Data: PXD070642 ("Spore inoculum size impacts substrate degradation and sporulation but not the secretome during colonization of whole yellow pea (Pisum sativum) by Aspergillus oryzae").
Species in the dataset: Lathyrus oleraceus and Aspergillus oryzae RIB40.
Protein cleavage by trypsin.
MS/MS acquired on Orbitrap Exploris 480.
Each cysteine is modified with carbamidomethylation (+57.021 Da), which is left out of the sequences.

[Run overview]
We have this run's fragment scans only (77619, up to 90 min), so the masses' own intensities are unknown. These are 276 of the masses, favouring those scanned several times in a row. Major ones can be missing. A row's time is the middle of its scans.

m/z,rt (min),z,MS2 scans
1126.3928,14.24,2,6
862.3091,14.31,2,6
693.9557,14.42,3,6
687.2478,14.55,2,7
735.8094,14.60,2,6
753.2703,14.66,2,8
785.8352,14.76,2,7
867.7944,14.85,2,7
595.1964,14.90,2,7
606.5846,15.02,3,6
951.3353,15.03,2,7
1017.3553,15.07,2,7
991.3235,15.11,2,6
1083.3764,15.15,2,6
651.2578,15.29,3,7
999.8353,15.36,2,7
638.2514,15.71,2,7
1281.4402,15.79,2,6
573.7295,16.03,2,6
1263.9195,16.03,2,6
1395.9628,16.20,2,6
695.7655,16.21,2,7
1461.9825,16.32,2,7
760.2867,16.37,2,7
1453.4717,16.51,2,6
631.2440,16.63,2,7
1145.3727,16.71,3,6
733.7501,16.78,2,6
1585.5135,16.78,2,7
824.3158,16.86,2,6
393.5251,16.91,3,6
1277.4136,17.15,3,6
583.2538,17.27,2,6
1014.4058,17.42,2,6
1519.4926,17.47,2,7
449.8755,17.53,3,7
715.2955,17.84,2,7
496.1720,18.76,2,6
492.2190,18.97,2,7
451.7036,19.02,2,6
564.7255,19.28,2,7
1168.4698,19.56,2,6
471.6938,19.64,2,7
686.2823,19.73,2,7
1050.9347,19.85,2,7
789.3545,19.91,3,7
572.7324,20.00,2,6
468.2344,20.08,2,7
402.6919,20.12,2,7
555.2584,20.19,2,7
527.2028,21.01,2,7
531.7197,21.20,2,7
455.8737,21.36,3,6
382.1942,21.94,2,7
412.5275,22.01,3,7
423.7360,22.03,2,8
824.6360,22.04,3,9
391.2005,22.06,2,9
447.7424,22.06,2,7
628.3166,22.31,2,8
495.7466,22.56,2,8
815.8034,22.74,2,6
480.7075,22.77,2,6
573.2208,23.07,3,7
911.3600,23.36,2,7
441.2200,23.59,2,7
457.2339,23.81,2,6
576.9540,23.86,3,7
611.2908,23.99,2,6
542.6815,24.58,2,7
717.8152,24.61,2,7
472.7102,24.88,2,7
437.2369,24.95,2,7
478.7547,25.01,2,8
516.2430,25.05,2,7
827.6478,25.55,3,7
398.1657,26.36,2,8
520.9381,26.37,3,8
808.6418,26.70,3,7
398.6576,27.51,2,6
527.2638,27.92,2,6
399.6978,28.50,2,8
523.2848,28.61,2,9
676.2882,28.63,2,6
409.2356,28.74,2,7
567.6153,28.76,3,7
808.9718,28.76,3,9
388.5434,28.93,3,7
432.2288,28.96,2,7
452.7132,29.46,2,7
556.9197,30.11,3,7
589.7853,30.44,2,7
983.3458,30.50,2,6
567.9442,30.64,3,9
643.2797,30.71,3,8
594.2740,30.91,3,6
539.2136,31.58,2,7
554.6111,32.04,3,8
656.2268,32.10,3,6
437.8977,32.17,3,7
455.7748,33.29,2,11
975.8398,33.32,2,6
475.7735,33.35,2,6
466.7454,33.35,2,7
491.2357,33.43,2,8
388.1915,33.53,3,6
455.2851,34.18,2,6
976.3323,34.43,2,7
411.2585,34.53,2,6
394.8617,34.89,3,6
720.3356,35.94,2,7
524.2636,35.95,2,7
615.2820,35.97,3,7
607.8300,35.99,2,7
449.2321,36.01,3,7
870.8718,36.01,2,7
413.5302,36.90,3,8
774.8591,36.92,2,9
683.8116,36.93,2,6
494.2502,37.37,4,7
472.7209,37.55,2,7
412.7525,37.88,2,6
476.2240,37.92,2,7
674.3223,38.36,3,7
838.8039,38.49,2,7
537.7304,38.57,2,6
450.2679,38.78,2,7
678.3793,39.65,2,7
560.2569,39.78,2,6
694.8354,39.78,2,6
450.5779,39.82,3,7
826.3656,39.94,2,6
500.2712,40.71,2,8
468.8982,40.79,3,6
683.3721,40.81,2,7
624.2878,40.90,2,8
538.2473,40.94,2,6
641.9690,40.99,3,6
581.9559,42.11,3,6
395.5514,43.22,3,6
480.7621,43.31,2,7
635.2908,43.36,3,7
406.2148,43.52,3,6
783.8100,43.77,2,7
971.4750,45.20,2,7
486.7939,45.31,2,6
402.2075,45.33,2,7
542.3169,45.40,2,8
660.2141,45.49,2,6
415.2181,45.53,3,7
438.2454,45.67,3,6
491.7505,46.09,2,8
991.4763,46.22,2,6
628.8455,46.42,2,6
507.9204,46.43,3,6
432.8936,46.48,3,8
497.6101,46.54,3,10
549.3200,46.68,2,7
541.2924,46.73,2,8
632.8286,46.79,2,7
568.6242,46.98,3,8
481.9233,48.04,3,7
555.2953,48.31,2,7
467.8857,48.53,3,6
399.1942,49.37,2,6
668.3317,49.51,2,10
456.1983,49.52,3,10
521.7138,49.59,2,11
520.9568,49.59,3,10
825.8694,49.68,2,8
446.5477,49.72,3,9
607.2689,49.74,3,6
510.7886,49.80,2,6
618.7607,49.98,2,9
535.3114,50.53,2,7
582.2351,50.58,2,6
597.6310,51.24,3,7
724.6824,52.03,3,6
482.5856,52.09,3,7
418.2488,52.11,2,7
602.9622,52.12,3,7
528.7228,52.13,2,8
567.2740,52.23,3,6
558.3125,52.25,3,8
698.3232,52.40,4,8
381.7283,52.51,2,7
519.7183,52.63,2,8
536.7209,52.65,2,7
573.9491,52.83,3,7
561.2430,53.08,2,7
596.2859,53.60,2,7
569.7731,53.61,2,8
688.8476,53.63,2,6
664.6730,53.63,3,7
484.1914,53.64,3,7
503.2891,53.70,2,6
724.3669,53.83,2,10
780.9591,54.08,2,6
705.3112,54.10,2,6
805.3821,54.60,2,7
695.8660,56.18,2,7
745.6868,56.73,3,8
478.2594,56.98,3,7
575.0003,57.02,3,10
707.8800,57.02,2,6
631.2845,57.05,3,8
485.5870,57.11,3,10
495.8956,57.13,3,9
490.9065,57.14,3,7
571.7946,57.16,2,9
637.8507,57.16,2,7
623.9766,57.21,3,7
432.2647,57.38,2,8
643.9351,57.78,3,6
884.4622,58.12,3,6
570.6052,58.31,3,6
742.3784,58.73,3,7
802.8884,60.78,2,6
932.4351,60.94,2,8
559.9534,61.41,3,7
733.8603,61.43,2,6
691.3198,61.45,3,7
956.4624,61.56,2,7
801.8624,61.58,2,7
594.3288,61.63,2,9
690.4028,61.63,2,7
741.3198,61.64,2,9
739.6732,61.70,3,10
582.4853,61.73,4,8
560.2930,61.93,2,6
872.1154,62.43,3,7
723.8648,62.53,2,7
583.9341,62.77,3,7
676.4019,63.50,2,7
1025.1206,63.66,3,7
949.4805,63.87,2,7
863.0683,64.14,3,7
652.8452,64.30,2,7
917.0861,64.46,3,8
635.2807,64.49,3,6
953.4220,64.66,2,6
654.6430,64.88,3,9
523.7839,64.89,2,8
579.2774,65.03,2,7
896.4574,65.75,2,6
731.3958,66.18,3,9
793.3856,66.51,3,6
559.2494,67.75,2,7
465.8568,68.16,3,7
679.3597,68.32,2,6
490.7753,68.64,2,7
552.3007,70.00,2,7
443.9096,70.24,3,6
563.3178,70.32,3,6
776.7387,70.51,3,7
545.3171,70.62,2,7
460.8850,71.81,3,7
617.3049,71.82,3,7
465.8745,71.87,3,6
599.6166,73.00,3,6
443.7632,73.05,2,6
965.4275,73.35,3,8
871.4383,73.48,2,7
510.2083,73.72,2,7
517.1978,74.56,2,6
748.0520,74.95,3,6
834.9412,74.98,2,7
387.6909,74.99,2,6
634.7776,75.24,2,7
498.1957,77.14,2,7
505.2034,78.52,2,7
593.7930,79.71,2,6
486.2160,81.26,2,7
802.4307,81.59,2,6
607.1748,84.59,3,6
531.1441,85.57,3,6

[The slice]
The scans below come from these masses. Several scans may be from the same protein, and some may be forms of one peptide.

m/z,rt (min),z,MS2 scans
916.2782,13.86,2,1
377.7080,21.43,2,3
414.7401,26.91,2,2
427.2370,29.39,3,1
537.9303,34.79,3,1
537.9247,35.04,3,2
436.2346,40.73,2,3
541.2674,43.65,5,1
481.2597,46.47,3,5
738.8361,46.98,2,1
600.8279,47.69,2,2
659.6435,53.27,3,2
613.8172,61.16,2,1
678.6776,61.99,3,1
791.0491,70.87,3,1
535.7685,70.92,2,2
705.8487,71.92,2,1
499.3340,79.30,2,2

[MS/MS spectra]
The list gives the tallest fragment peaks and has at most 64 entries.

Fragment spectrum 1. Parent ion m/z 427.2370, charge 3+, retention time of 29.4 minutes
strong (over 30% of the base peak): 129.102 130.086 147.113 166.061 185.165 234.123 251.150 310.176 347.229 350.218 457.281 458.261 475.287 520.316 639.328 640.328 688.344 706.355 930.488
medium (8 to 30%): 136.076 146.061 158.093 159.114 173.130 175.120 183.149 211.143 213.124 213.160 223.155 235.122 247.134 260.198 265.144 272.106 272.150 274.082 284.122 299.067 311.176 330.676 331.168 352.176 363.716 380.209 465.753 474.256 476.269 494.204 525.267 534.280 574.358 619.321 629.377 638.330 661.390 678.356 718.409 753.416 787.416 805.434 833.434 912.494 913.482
Peptide: VIHPDGSVQSLK
Assignment confidence: 99%
Next best: none close
Labelled peaks:
147.113  y1+
260.198  y2+
347.229  y3+
475.287  y4+
574.358  y5+
661.390  y6+
718.409  y7+
833.434  y8+
930.488  y9+
465.753  y9++
534.280  y10++
213.160  b2+
350.218  b3+
619.321  b6+
706.355  b7+
805.434  b8+
129.102  y1-H2O+
130.086  y1-NH3+
457.281  y4-H2O+
458.261  y4-NH3+
912.494  y9-H2O+
525.267  y10-H2O++
688.344  b7-H2O+
787.416  b8-H2O+
185.165  a2+
678.356  a7+
223.155  internal IH-CO
251.150  internal IH

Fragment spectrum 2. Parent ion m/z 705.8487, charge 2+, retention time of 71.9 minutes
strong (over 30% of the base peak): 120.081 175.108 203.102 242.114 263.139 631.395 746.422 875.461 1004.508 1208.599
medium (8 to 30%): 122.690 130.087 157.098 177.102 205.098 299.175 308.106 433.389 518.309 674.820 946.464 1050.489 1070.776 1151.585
Peptide: TTGFEEDIRVPF
Assignment confidence: 99%
Next best: none close
Labelled peaks:
263.139  y2+
518.309  y4+
631.395  y5+
746.422  y6+
875.461  y7+
1004.508  y8+
1151.585  y9+
1208.599  y10+
203.102  b2+
242.114  b3-H2O+
175.108  a2+
177.102  internal GF-CO
205.098  internal GF
120.081  F immonium

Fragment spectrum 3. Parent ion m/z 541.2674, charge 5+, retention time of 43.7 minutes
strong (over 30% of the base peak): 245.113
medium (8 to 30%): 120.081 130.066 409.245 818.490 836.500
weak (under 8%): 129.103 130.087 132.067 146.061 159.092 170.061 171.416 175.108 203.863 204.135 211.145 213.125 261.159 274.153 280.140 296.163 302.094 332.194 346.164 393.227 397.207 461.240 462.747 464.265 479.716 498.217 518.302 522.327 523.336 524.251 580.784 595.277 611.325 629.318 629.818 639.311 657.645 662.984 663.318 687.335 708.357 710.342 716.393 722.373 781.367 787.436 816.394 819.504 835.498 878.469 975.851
Peptide: AAHIAFTSHDHASVDAFHAAAIEAGGK
Assignment confidence: 99%
Next best: none close
Labelled peaks:
204.135  y2+
261.159  y3+
332.194  y4+
461.240  y5+
716.393  y8+
787.436  y9+
462.747  y10++
629.318  y13++
722.373  y15++
280.140  b3+
393.227  b4+
464.265  b5+
611.325  b6+
816.394  b16++
639.311  b18+++
662.984  b19+++
710.342  b21+++
129.103  y1-H2O+
130.087  y1-NH3+
120.081  F immonium
629.818  y13++ M+1
663.318  b19+++ M+1

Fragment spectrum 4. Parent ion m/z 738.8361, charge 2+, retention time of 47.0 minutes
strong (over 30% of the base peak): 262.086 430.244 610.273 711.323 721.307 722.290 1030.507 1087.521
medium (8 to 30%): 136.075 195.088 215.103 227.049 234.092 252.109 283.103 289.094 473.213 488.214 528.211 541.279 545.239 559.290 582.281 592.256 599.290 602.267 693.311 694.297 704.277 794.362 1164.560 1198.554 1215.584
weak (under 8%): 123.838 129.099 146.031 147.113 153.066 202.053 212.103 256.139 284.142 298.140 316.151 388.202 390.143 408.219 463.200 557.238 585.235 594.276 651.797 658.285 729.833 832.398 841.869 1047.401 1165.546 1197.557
Peptide: TCQGPTCIEPWK
Assignment confidence: 99%
Next best: none close
Labelled peaks:
147.113  y1+
430.244  y3+
559.290  y4+
832.398  y6+
1030.507  y8+
1087.521  y9+
1215.584  y10+
262.086  b2+
390.143  b3+
541.279  y4-H2O+
1197.557  y10-H2O+
1198.554  y10-NH3+
599.290  y10-H2O++
234.092  a2+
729.833  p-H2O++

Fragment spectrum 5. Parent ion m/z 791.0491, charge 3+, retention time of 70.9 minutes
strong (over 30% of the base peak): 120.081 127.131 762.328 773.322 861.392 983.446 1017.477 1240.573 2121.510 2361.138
Peptide: HQYGEFVVGLGSINEDLDSYK at M+1
Assignment confidence: 90%
Next best: none close
Labelled peaks:
983.446  y8+
1240.573  y11+
762.328  b6+
861.392  b7+
1017.477  b9+
120.081  F immonium

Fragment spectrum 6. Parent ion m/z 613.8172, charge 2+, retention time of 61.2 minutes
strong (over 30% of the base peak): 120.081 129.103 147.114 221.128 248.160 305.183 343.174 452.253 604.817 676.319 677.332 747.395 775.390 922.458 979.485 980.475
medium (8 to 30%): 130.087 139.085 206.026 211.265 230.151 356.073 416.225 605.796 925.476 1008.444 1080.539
Peptide: RADFWVFGTK
Assignment confidence: 99%
Next best: none close
Labelled peaks:
147.114  y1+
248.160  y2+
305.183  y3+
452.253  y4+
343.174  b3+
676.319  b5+
775.390  b6+
922.458  b7+
979.485  b8+
1080.539  b9+
129.103  y1-H2O+
130.087  y1-NH3+
230.151  y2-H2O+
747.395  a6+
604.817  p-H2O++
120.081  F immonium

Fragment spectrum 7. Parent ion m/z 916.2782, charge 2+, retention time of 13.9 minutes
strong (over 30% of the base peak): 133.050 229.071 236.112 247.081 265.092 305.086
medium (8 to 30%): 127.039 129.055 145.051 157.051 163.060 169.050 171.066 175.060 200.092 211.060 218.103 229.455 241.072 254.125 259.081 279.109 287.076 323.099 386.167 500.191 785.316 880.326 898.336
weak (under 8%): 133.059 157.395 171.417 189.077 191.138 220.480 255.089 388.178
Peptide: unassigned

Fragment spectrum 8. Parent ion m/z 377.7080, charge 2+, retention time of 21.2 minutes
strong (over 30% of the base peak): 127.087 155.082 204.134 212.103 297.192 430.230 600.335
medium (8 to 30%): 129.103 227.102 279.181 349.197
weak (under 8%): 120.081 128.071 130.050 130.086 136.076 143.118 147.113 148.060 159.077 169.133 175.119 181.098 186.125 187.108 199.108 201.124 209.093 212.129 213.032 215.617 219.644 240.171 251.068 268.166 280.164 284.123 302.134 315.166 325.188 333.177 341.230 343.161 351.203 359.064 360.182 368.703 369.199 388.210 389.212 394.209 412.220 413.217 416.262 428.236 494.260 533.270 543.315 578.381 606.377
Peptide: GPGIPEGK
Assignment confidence: 99%
Next best: none close
Labelled peaks:
147.113  y1+
204.134  y2+
333.177  y3+
430.230  y4+
215.617  y4++
543.315  y5+
600.335  y6+
349.197  y7++
155.082  b2+
212.103  b3+
325.188  b4+
129.103  y1-H2O+
130.086  y1-NH3+
186.125  y2-H2O+
187.108  y2-NH3+
315.166  y3-H2O+
412.220  y4-H2O+
533.270  b6-H2O+
127.087  a2+
297.192  a4+
368.703  p-H2O++
369.199  p-NH3++
199.108  internal PE-CO
209.093  internal PE-H2O
227.102  internal PE
268.166  internal PGI
284.123  internal PEG
494.260  internal PGIPE

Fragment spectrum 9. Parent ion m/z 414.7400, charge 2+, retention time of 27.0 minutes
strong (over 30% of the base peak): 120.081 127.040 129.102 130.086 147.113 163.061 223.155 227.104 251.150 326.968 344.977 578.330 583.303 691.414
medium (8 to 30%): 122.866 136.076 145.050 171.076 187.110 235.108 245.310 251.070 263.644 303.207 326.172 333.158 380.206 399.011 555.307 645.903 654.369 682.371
Peptide: HLFQGVK
Assignment confidence: 98%
Next best: none close
Labelled peaks:
147.113  y1+
303.207  y3+
578.330  y5+
691.414  y6+
251.150  b2+
263.644  b4++
583.303  b5+
682.371  b6+
129.102  y1-H2O+
130.086  y1-NH3+
380.206  b3-H2O+
223.155  a2+
555.307  a5+
333.158  internal FQG
120.081  F immonium

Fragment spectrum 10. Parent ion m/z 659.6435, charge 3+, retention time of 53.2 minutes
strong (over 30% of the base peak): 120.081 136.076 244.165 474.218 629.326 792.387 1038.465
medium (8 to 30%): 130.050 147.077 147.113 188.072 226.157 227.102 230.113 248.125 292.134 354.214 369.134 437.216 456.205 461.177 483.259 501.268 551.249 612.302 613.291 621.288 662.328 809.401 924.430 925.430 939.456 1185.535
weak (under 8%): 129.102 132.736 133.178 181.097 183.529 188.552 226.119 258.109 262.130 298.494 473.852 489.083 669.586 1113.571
Peptide: DALHPQFDNFYQEQPK
Assignment confidence: 99%
Next best: none close
Labelled peaks:
147.113  y1+
244.165  y2+
501.268  y4+
629.326  y5+
792.387  y6+
939.456  y7+
437.216  b4+
662.328  b6+
809.401  b7+
924.430  b8+
1038.465  b9+
1185.535  b10+
129.102  y1-H2O+
226.157  y2-H2O+
354.214  y3-H2O+
483.259  y4-H2O+
612.302  y5-NH3+
226.119  internal PQ
230.113  internal QE-CO
258.109  internal QE
120.081  F immonium
136.076  Y immonium
925.430  b8+ M+1

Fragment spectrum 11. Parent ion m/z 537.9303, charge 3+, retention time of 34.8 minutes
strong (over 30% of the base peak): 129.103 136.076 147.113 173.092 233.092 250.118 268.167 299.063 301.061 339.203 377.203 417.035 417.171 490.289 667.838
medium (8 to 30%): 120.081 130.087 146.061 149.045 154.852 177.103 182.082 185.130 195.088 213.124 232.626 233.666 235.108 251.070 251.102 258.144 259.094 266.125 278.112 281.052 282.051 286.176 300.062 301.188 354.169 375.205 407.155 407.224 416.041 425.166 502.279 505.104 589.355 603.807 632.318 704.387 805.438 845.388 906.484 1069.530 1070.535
Peptide: NYAGHYTTDVITEK
Assignment confidence: 90%
Next best: none close
Labelled peaks:
147.113  y1+
377.203  y3+
490.289  y4+
589.355  y5+
704.387  y6+
805.438  y7+
906.484  y8+
1069.530  y9+
603.807  y10++
632.318  y11++
667.838  y12++
278.112  b2+
129.103  y1-H2O+
130.087  y1-NH3+
258.144  y2-H2O+
286.176  y5-H2O++
250.118  a2+
195.088  internal GH
235.108  internal YA
266.125  internal AGH
136.076  Y immonium
1070.535  y9+ M+1

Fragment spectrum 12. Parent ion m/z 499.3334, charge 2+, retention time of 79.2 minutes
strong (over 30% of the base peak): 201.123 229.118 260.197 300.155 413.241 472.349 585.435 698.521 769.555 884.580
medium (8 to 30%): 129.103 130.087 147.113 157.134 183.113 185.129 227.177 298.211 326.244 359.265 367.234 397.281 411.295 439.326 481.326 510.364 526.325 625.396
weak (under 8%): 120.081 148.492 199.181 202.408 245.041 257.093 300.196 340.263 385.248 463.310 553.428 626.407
Peptide: LDALLLVLK
Assignment confidence: 99%
Next best: none close
Labelled peaks:
147.113  y1+
260.197  y2+
359.265  y3+
472.349  y4+
585.435  y5+
698.521  y6+
769.555  y7+
884.580  y8+
229.118  b2+
300.155  b3+
413.241  b4+
526.325  b5+
129.103  y1-H2O+
130.087  y1-NH3+
201.123  a2+
385.248  a4+
157.134  internal AL-CO
185.129  internal AL
199.181  internal LL-CO
227.177  internal LL
298.211  internal ALL
326.244  internal LLV
411.295  internal ALLL
439.326  internal LLLV

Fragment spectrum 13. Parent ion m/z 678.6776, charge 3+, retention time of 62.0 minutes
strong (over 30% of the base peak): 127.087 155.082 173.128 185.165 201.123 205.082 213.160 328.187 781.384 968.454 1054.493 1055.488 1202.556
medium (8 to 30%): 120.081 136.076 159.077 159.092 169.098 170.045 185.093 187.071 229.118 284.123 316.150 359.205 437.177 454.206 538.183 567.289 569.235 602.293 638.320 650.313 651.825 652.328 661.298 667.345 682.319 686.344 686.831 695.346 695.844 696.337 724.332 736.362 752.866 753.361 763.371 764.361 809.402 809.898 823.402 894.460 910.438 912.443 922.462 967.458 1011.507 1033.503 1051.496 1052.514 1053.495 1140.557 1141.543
Peptide: VLDPAGNNIEVVDHGVSLDA
Assignment confidence: 90%
Next best: none close
Labelled peaks:
205.082  y2+
912.443  y9+
1011.507  y10+
1140.557  y11+
213.160  b2+
328.187  b3+
667.345  b7+
781.384  b8+
187.071  y2-H2O+
650.313  b7-NH3+
763.371  b8-H2O+
764.361  b8-NH3+
185.165  a2+
284.123  internal DPA
316.150  internal SLD
454.206  internal PAGNN
567.289  internal PAGNNI

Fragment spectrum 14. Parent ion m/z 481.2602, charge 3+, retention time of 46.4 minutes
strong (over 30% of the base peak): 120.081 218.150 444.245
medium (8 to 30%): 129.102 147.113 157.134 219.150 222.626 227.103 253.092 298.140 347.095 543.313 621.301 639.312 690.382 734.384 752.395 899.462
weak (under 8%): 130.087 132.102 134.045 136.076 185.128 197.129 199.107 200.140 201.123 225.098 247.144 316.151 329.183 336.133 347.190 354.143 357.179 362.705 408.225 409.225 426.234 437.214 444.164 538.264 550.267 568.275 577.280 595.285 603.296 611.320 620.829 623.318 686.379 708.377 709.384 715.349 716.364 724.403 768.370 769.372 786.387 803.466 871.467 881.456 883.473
Peptide: AIDHTTLFVPEAK
Assignment confidence: 99%
Next best: none close
Labelled peaks:
147.113  y1+
218.150  y2+
347.190  y3+
444.245  y4+
222.626  y4++
543.313  y5+
690.382  y6+
803.466  y7+
185.128  b2+
437.214  b4+
538.264  b5+
639.312  b6+
752.395  b7+
899.462  b8+
129.102  y1-H2O+
130.087  y1-NH3+
200.140  y2-H2O+
201.123  y2-NH3+
329.183  y3-H2O+
426.234  y4-H2O+
621.301  b6-H2O+
734.384  b7-H2O+
881.456  b8-H2O+
157.134  a2+
724.403  a7+
871.467  a8+
197.129  internal VP
199.107  internal PE-CO
219.150  internal FV-CO
225.098  internal DH-CO
227.103  internal PE
247.144  internal FV
253.092  internal DH
298.140  internal PEA
354.143  internal DHT
120.081  F immonium

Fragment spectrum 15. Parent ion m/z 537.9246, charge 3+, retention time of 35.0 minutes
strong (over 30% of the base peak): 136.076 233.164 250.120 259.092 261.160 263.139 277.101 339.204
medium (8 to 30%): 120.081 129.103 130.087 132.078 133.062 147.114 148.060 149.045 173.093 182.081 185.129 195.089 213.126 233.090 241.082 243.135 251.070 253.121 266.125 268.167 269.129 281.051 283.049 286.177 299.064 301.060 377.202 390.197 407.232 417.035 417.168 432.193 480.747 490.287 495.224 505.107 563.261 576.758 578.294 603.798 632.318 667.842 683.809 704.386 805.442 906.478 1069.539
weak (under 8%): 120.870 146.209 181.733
Same precursor as scan 11 and at about the same time. Recurring here: scan 11's y4+, y6+, y7+, y8+, y9+, y10++, y11++ and y12++.
Peptide: NYAGHYTTDVITEK
Assignment confidence: 99%
Next best: none close
Labelled peaks:
147.114  y1+
377.202  y3+
490.287  y4+
704.386  y6+
805.442  y7+
906.478  y8+
1069.539  y9+
603.798  y10++
632.318  y11++
667.842  y12++
129.103  y1-H2O+
130.087  y1-NH3+
286.177  y5-H2O++
250.120  a2+
266.125  internal AGH
136.076  Y immonium

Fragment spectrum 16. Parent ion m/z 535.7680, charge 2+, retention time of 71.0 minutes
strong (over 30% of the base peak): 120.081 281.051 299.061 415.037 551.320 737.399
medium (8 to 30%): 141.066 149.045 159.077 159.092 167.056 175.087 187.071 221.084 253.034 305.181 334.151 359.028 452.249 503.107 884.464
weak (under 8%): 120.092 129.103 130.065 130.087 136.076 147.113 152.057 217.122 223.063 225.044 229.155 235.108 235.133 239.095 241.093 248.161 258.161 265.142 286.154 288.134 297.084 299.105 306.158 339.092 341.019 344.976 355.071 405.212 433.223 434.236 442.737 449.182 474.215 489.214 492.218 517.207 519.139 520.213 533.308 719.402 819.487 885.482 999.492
Relative to scan 6, this peptide measures about 156.10 Da lighter. The peaks in common include that scan's y1+, y2+, y3+ and y4+. Shifted by that mass: that scan's b3+ to 187.071 (b2+ here), b5+ to 520.213 (b4+ here).
Peptide: ADFWVFGTK
Assignment confidence: 99%
Next best: none close
Labelled peaks:
147.113  y1+
248.161  y2+
305.181  y3+
452.249  y4+
551.320  y5+
737.399  y6+
884.464  y7+
442.737  y7++
999.492  y8+
187.071  b2+
520.213  b4+
129.103  y1-H2O+
130.087  y1-NH3+
434.236  y4-H2O+
533.308  y5-H2O+
159.077  a2+
405.212  internal VFGT
433.223  internal FWV
449.182  internal DFW
120.081  F immonium
159.092  W immonium

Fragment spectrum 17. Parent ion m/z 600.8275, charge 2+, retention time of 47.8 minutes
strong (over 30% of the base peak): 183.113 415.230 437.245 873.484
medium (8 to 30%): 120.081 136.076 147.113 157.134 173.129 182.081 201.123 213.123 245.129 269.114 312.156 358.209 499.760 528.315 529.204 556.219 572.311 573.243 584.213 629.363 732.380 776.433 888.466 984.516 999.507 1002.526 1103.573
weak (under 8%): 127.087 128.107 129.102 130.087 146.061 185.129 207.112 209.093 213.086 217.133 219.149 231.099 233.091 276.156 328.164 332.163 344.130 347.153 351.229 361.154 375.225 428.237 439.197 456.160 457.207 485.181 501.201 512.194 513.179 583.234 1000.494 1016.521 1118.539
Peptide: ALQGVDELVEK
Assignment confidence: 90%
Next best: none close
Labelled peaks:
147.113  y1+
276.156  y2+
375.225  y3+
732.380  y6+
888.466  y8+
1016.521  y9+
185.129  b2+
129.102  y1-H2O+
130.087  y1-NH3+
999.507  y9-NH3+
499.760  y9-H2O++
157.134  a2+
Probably co-isolated: VTEPFTIGPNK (2+), giving b2+ 201.123, y3+ 358.209, y4+ 415.230, y5+ 528.315, y6+ 629.363, y7+ 776.433, y8+ 873.484, y9+ 1002.526, y10+ 1103.573

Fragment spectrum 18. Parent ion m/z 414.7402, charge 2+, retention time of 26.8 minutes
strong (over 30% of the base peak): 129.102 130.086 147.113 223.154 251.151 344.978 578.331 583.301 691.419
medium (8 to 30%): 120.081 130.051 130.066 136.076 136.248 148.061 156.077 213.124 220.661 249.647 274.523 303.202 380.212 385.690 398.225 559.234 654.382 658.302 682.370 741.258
Same precursor as scan 9 and at about the same time. Shared peaks include scan 9's b2+, b5+, b6+, y1+, y3+, y5+ and y6+.
Peptide: HLFQGVK
Assignment confidence: 99%
Next best: none close
Labelled peaks:
147.113  y1+
303.202  y3+
578.331  y5+
691.419  y6+
251.151  b2+
398.225  b3+
583.301  b5+
682.370  b6+
129.102  y1-H2O+
130.086  y1-NH3+
380.212  b3-H2O+
223.154  a2+
120.081  F immonium

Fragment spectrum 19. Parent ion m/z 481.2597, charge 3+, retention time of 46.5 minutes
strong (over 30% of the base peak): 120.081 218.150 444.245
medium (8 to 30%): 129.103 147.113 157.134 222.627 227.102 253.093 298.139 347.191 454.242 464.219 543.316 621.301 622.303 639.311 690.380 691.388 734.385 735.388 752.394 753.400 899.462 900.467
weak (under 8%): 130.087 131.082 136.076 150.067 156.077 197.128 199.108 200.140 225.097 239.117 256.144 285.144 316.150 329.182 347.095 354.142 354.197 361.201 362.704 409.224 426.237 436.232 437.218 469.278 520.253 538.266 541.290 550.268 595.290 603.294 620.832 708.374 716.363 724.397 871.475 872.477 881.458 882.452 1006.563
The same precursor as scan 14 and at about the same time. The peaks in common include scan 14's b8+, y1+, y2+, y3+, y4+, y4++, y5+ and y6+.
Peptide: AIDHTTLFVPEAK
Assignment confidence: 99%
Next best: none close
Labelled peaks:
147.113  y1+
218.150  y2+
347.191  y3+
444.245  y4+
222.627  y4++
543.316  y5+
690.380  y6+
437.218  b4+
538.266  b5+
639.311  b6+
752.394  b7+
899.462  b8+
129.103  y1-H2O+
130.087  y1-NH3+
200.140  y2-H2O+
329.182  y3-H2O+
426.237  y4-H2O+
520.253  b5-H2O+
621.301  b6-H2O+
734.385  b7-H2O+
881.458  b8-H2O+
157.134  a2+
724.397  a7+
197.128  internal VP
199.108  internal PE-CO
225.097  internal DH-CO
227.102  internal PE
253.093  internal DH
298.139  internal PEA
354.142  internal DHT
120.081  F immonium

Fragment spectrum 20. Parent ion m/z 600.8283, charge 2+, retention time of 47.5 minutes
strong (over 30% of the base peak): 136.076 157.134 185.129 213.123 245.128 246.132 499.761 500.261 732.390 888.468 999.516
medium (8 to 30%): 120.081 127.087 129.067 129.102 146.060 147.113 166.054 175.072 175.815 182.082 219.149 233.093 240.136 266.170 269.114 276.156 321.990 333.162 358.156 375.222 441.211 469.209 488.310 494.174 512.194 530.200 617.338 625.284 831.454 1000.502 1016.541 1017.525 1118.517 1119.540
The same precursor as scan 17 and at about the same time. The peaks in common include scan 17's b2+, y1+, y2+, y3+, y6+, y8+ and y9+.
Peptide: ALQGVDELVEK
Assignment confidence: 99%
Next best: none close
Labelled peaks:
147.113  y1+
276.156  y2+
375.222  y3+
488.310  y4+
617.338  y5+
732.390  y6+
831.454  y7+
888.468  y8+
1016.541  y9+
185.129  b2+
129.102  y1-H2O+
999.516  y9-NH3+
499.761  y9-H2O++
500.261  y9-NH3++
157.134  a2+

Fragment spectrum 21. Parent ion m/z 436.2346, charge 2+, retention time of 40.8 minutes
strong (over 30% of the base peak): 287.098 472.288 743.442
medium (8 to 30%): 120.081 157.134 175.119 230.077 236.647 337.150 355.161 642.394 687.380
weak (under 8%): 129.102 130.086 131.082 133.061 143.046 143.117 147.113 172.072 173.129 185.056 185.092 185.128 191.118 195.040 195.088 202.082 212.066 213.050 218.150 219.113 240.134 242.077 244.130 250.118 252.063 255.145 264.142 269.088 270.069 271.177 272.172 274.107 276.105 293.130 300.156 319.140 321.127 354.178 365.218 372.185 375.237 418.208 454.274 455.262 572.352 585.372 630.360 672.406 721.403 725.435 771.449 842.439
Peptide: DNGLPSLR
Assignment confidence: 99%
Next best: none close
Labelled peaks:
175.119  y1+
375.237  y3+
472.288  y4+
236.647  y4++
585.372  y5+
642.394  y6+
230.077  b2+
287.098  b3+
271.177  y2-NH3+
454.274  y4-H2O+
455.262  y4-NH3+
212.066  b2-H2O+
213.050  b2-NH3+
269.088  b3-H2O+
270.069  b3-NH3+
202.082  a2+
172.072  internal NG
185.092  internal PS

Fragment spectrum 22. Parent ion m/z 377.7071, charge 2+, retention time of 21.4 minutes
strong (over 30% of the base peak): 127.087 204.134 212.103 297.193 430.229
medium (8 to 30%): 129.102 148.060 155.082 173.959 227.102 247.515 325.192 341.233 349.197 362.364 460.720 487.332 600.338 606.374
Same precursor as scan 8 and at about the same time. The peaks in common include that scan's b2+, b3+, b4+, y2+, y4+, y6+ and y7++.
Peptide: GPGIPEGK
Assignment confidence: 98%
Next best: none close
Labelled peaks:
204.134  y2+
430.229  y4+
600.338  y6+
349.197  y7++
155.082  b2+
212.103  b3+
325.192  b4+
129.102  y1-H2O+
127.087  a2+
297.193  a4+
227.102  internal PE

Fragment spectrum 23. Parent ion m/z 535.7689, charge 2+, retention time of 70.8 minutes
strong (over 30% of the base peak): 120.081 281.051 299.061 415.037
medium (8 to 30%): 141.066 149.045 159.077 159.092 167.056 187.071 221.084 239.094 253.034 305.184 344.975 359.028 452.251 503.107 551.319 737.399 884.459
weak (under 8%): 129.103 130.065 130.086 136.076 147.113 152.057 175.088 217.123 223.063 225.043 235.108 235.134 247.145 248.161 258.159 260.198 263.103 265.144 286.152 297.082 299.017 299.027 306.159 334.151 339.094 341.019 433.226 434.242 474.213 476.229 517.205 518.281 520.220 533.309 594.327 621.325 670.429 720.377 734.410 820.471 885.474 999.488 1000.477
The same precursor as scan 16 and at about the same time. Shared peaks include that scan's y1+, y2+, y3+, y4+, y5+, y6+, y7+ and y8+.
Peptide: ADFWVFGTK
Assignment confidence: 99%
Next best: none close
Labelled peaks:
147.113  y1+
248.161  y2+
305.184  y3+
452.251  y4+
551.319  y5+
737.399  y6+
884.459  y7+
999.488  y8+
187.071  b2+
520.220  b4+
129.103  y1-H2O+
130.086  y1-NH3+
434.242  y4-H2O+
533.309  y5-H2O+
720.377  y6-NH3+
159.077  a2+
433.226  internal FWV
120.081  F immonium
159.092  W immonium

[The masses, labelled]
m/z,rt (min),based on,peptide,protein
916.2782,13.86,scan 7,unknown,-
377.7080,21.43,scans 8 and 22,GPGIPEGK,Arylsulfatase (Q2TW12)
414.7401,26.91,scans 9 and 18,HLFQGVK,Arylsulfatase (Q2TW12)
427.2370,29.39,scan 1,VIHPDGSVQSLK,Arylsulfatase (Q2TW12)
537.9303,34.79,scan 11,NYAGHYTTDVITEK,Arylsulfatase (Q2TW12)
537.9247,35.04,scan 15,NYAGHYTTDVITEK,Arylsulfatase (Q2TW12)
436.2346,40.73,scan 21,DNGLPSLR,"DNA, SC001 (Q2UNY1)"
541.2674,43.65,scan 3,AAHIAFTSHDHASVDAFHAAAIEAGGK,"DNA, SC001 (Q2UNY1)"
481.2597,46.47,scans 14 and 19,AIDHTTLFVPEAK,"DNA, SC001 (Q2UNY1)"
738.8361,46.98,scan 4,TCQGPTCIEPWK,Arylsulfatase (Q2TW12)
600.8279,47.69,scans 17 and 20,ALQGVDELVEK,Arylsulfatase (Q2TW12)
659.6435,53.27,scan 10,DALHPQFDNFYQEQPK,Arylsulfatase (Q2TW12)
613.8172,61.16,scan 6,RADFWVFGTK,"DNA, SC001 (Q2UNY1)"
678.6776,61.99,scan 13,VLDPAGNNIEVVDHGVSLDA,"DNA, SC001 (Q2UNY1)"
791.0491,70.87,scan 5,HQYGEFVVGLGSINEDLDSYK at M+1,"DNA, SC001 (Q2UNY1)"
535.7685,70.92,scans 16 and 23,ADFWVFGTK,"DNA, SC001 (Q2UNY1)"
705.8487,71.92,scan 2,TTGFEEDIRVPF,Arylsulfatase (Q2TW12)
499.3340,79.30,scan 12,LDALLLVLK,Arylsulfatase (Q2TW12)

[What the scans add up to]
- Scans 1, 2, 4, 8, 9, 10, 11, 12, 15, 17, 18, 20 and 22: 9 peptides of Arylsulfatase (AO090010000744, Q2TW12). These scans cover residues 180-193, 244-250, 292-302, 338-349, 353-360 and 495-543 of its 576 residues.
- Scans 3, 5, 6, 13, 14, 16, 19, 21 and 23: 7 peptides of DNA, SC001 (AO090001000186, Q2UNY1). These scans cover residues 2-14, 35-65, 71-105 and 117-136 of its 136 residues.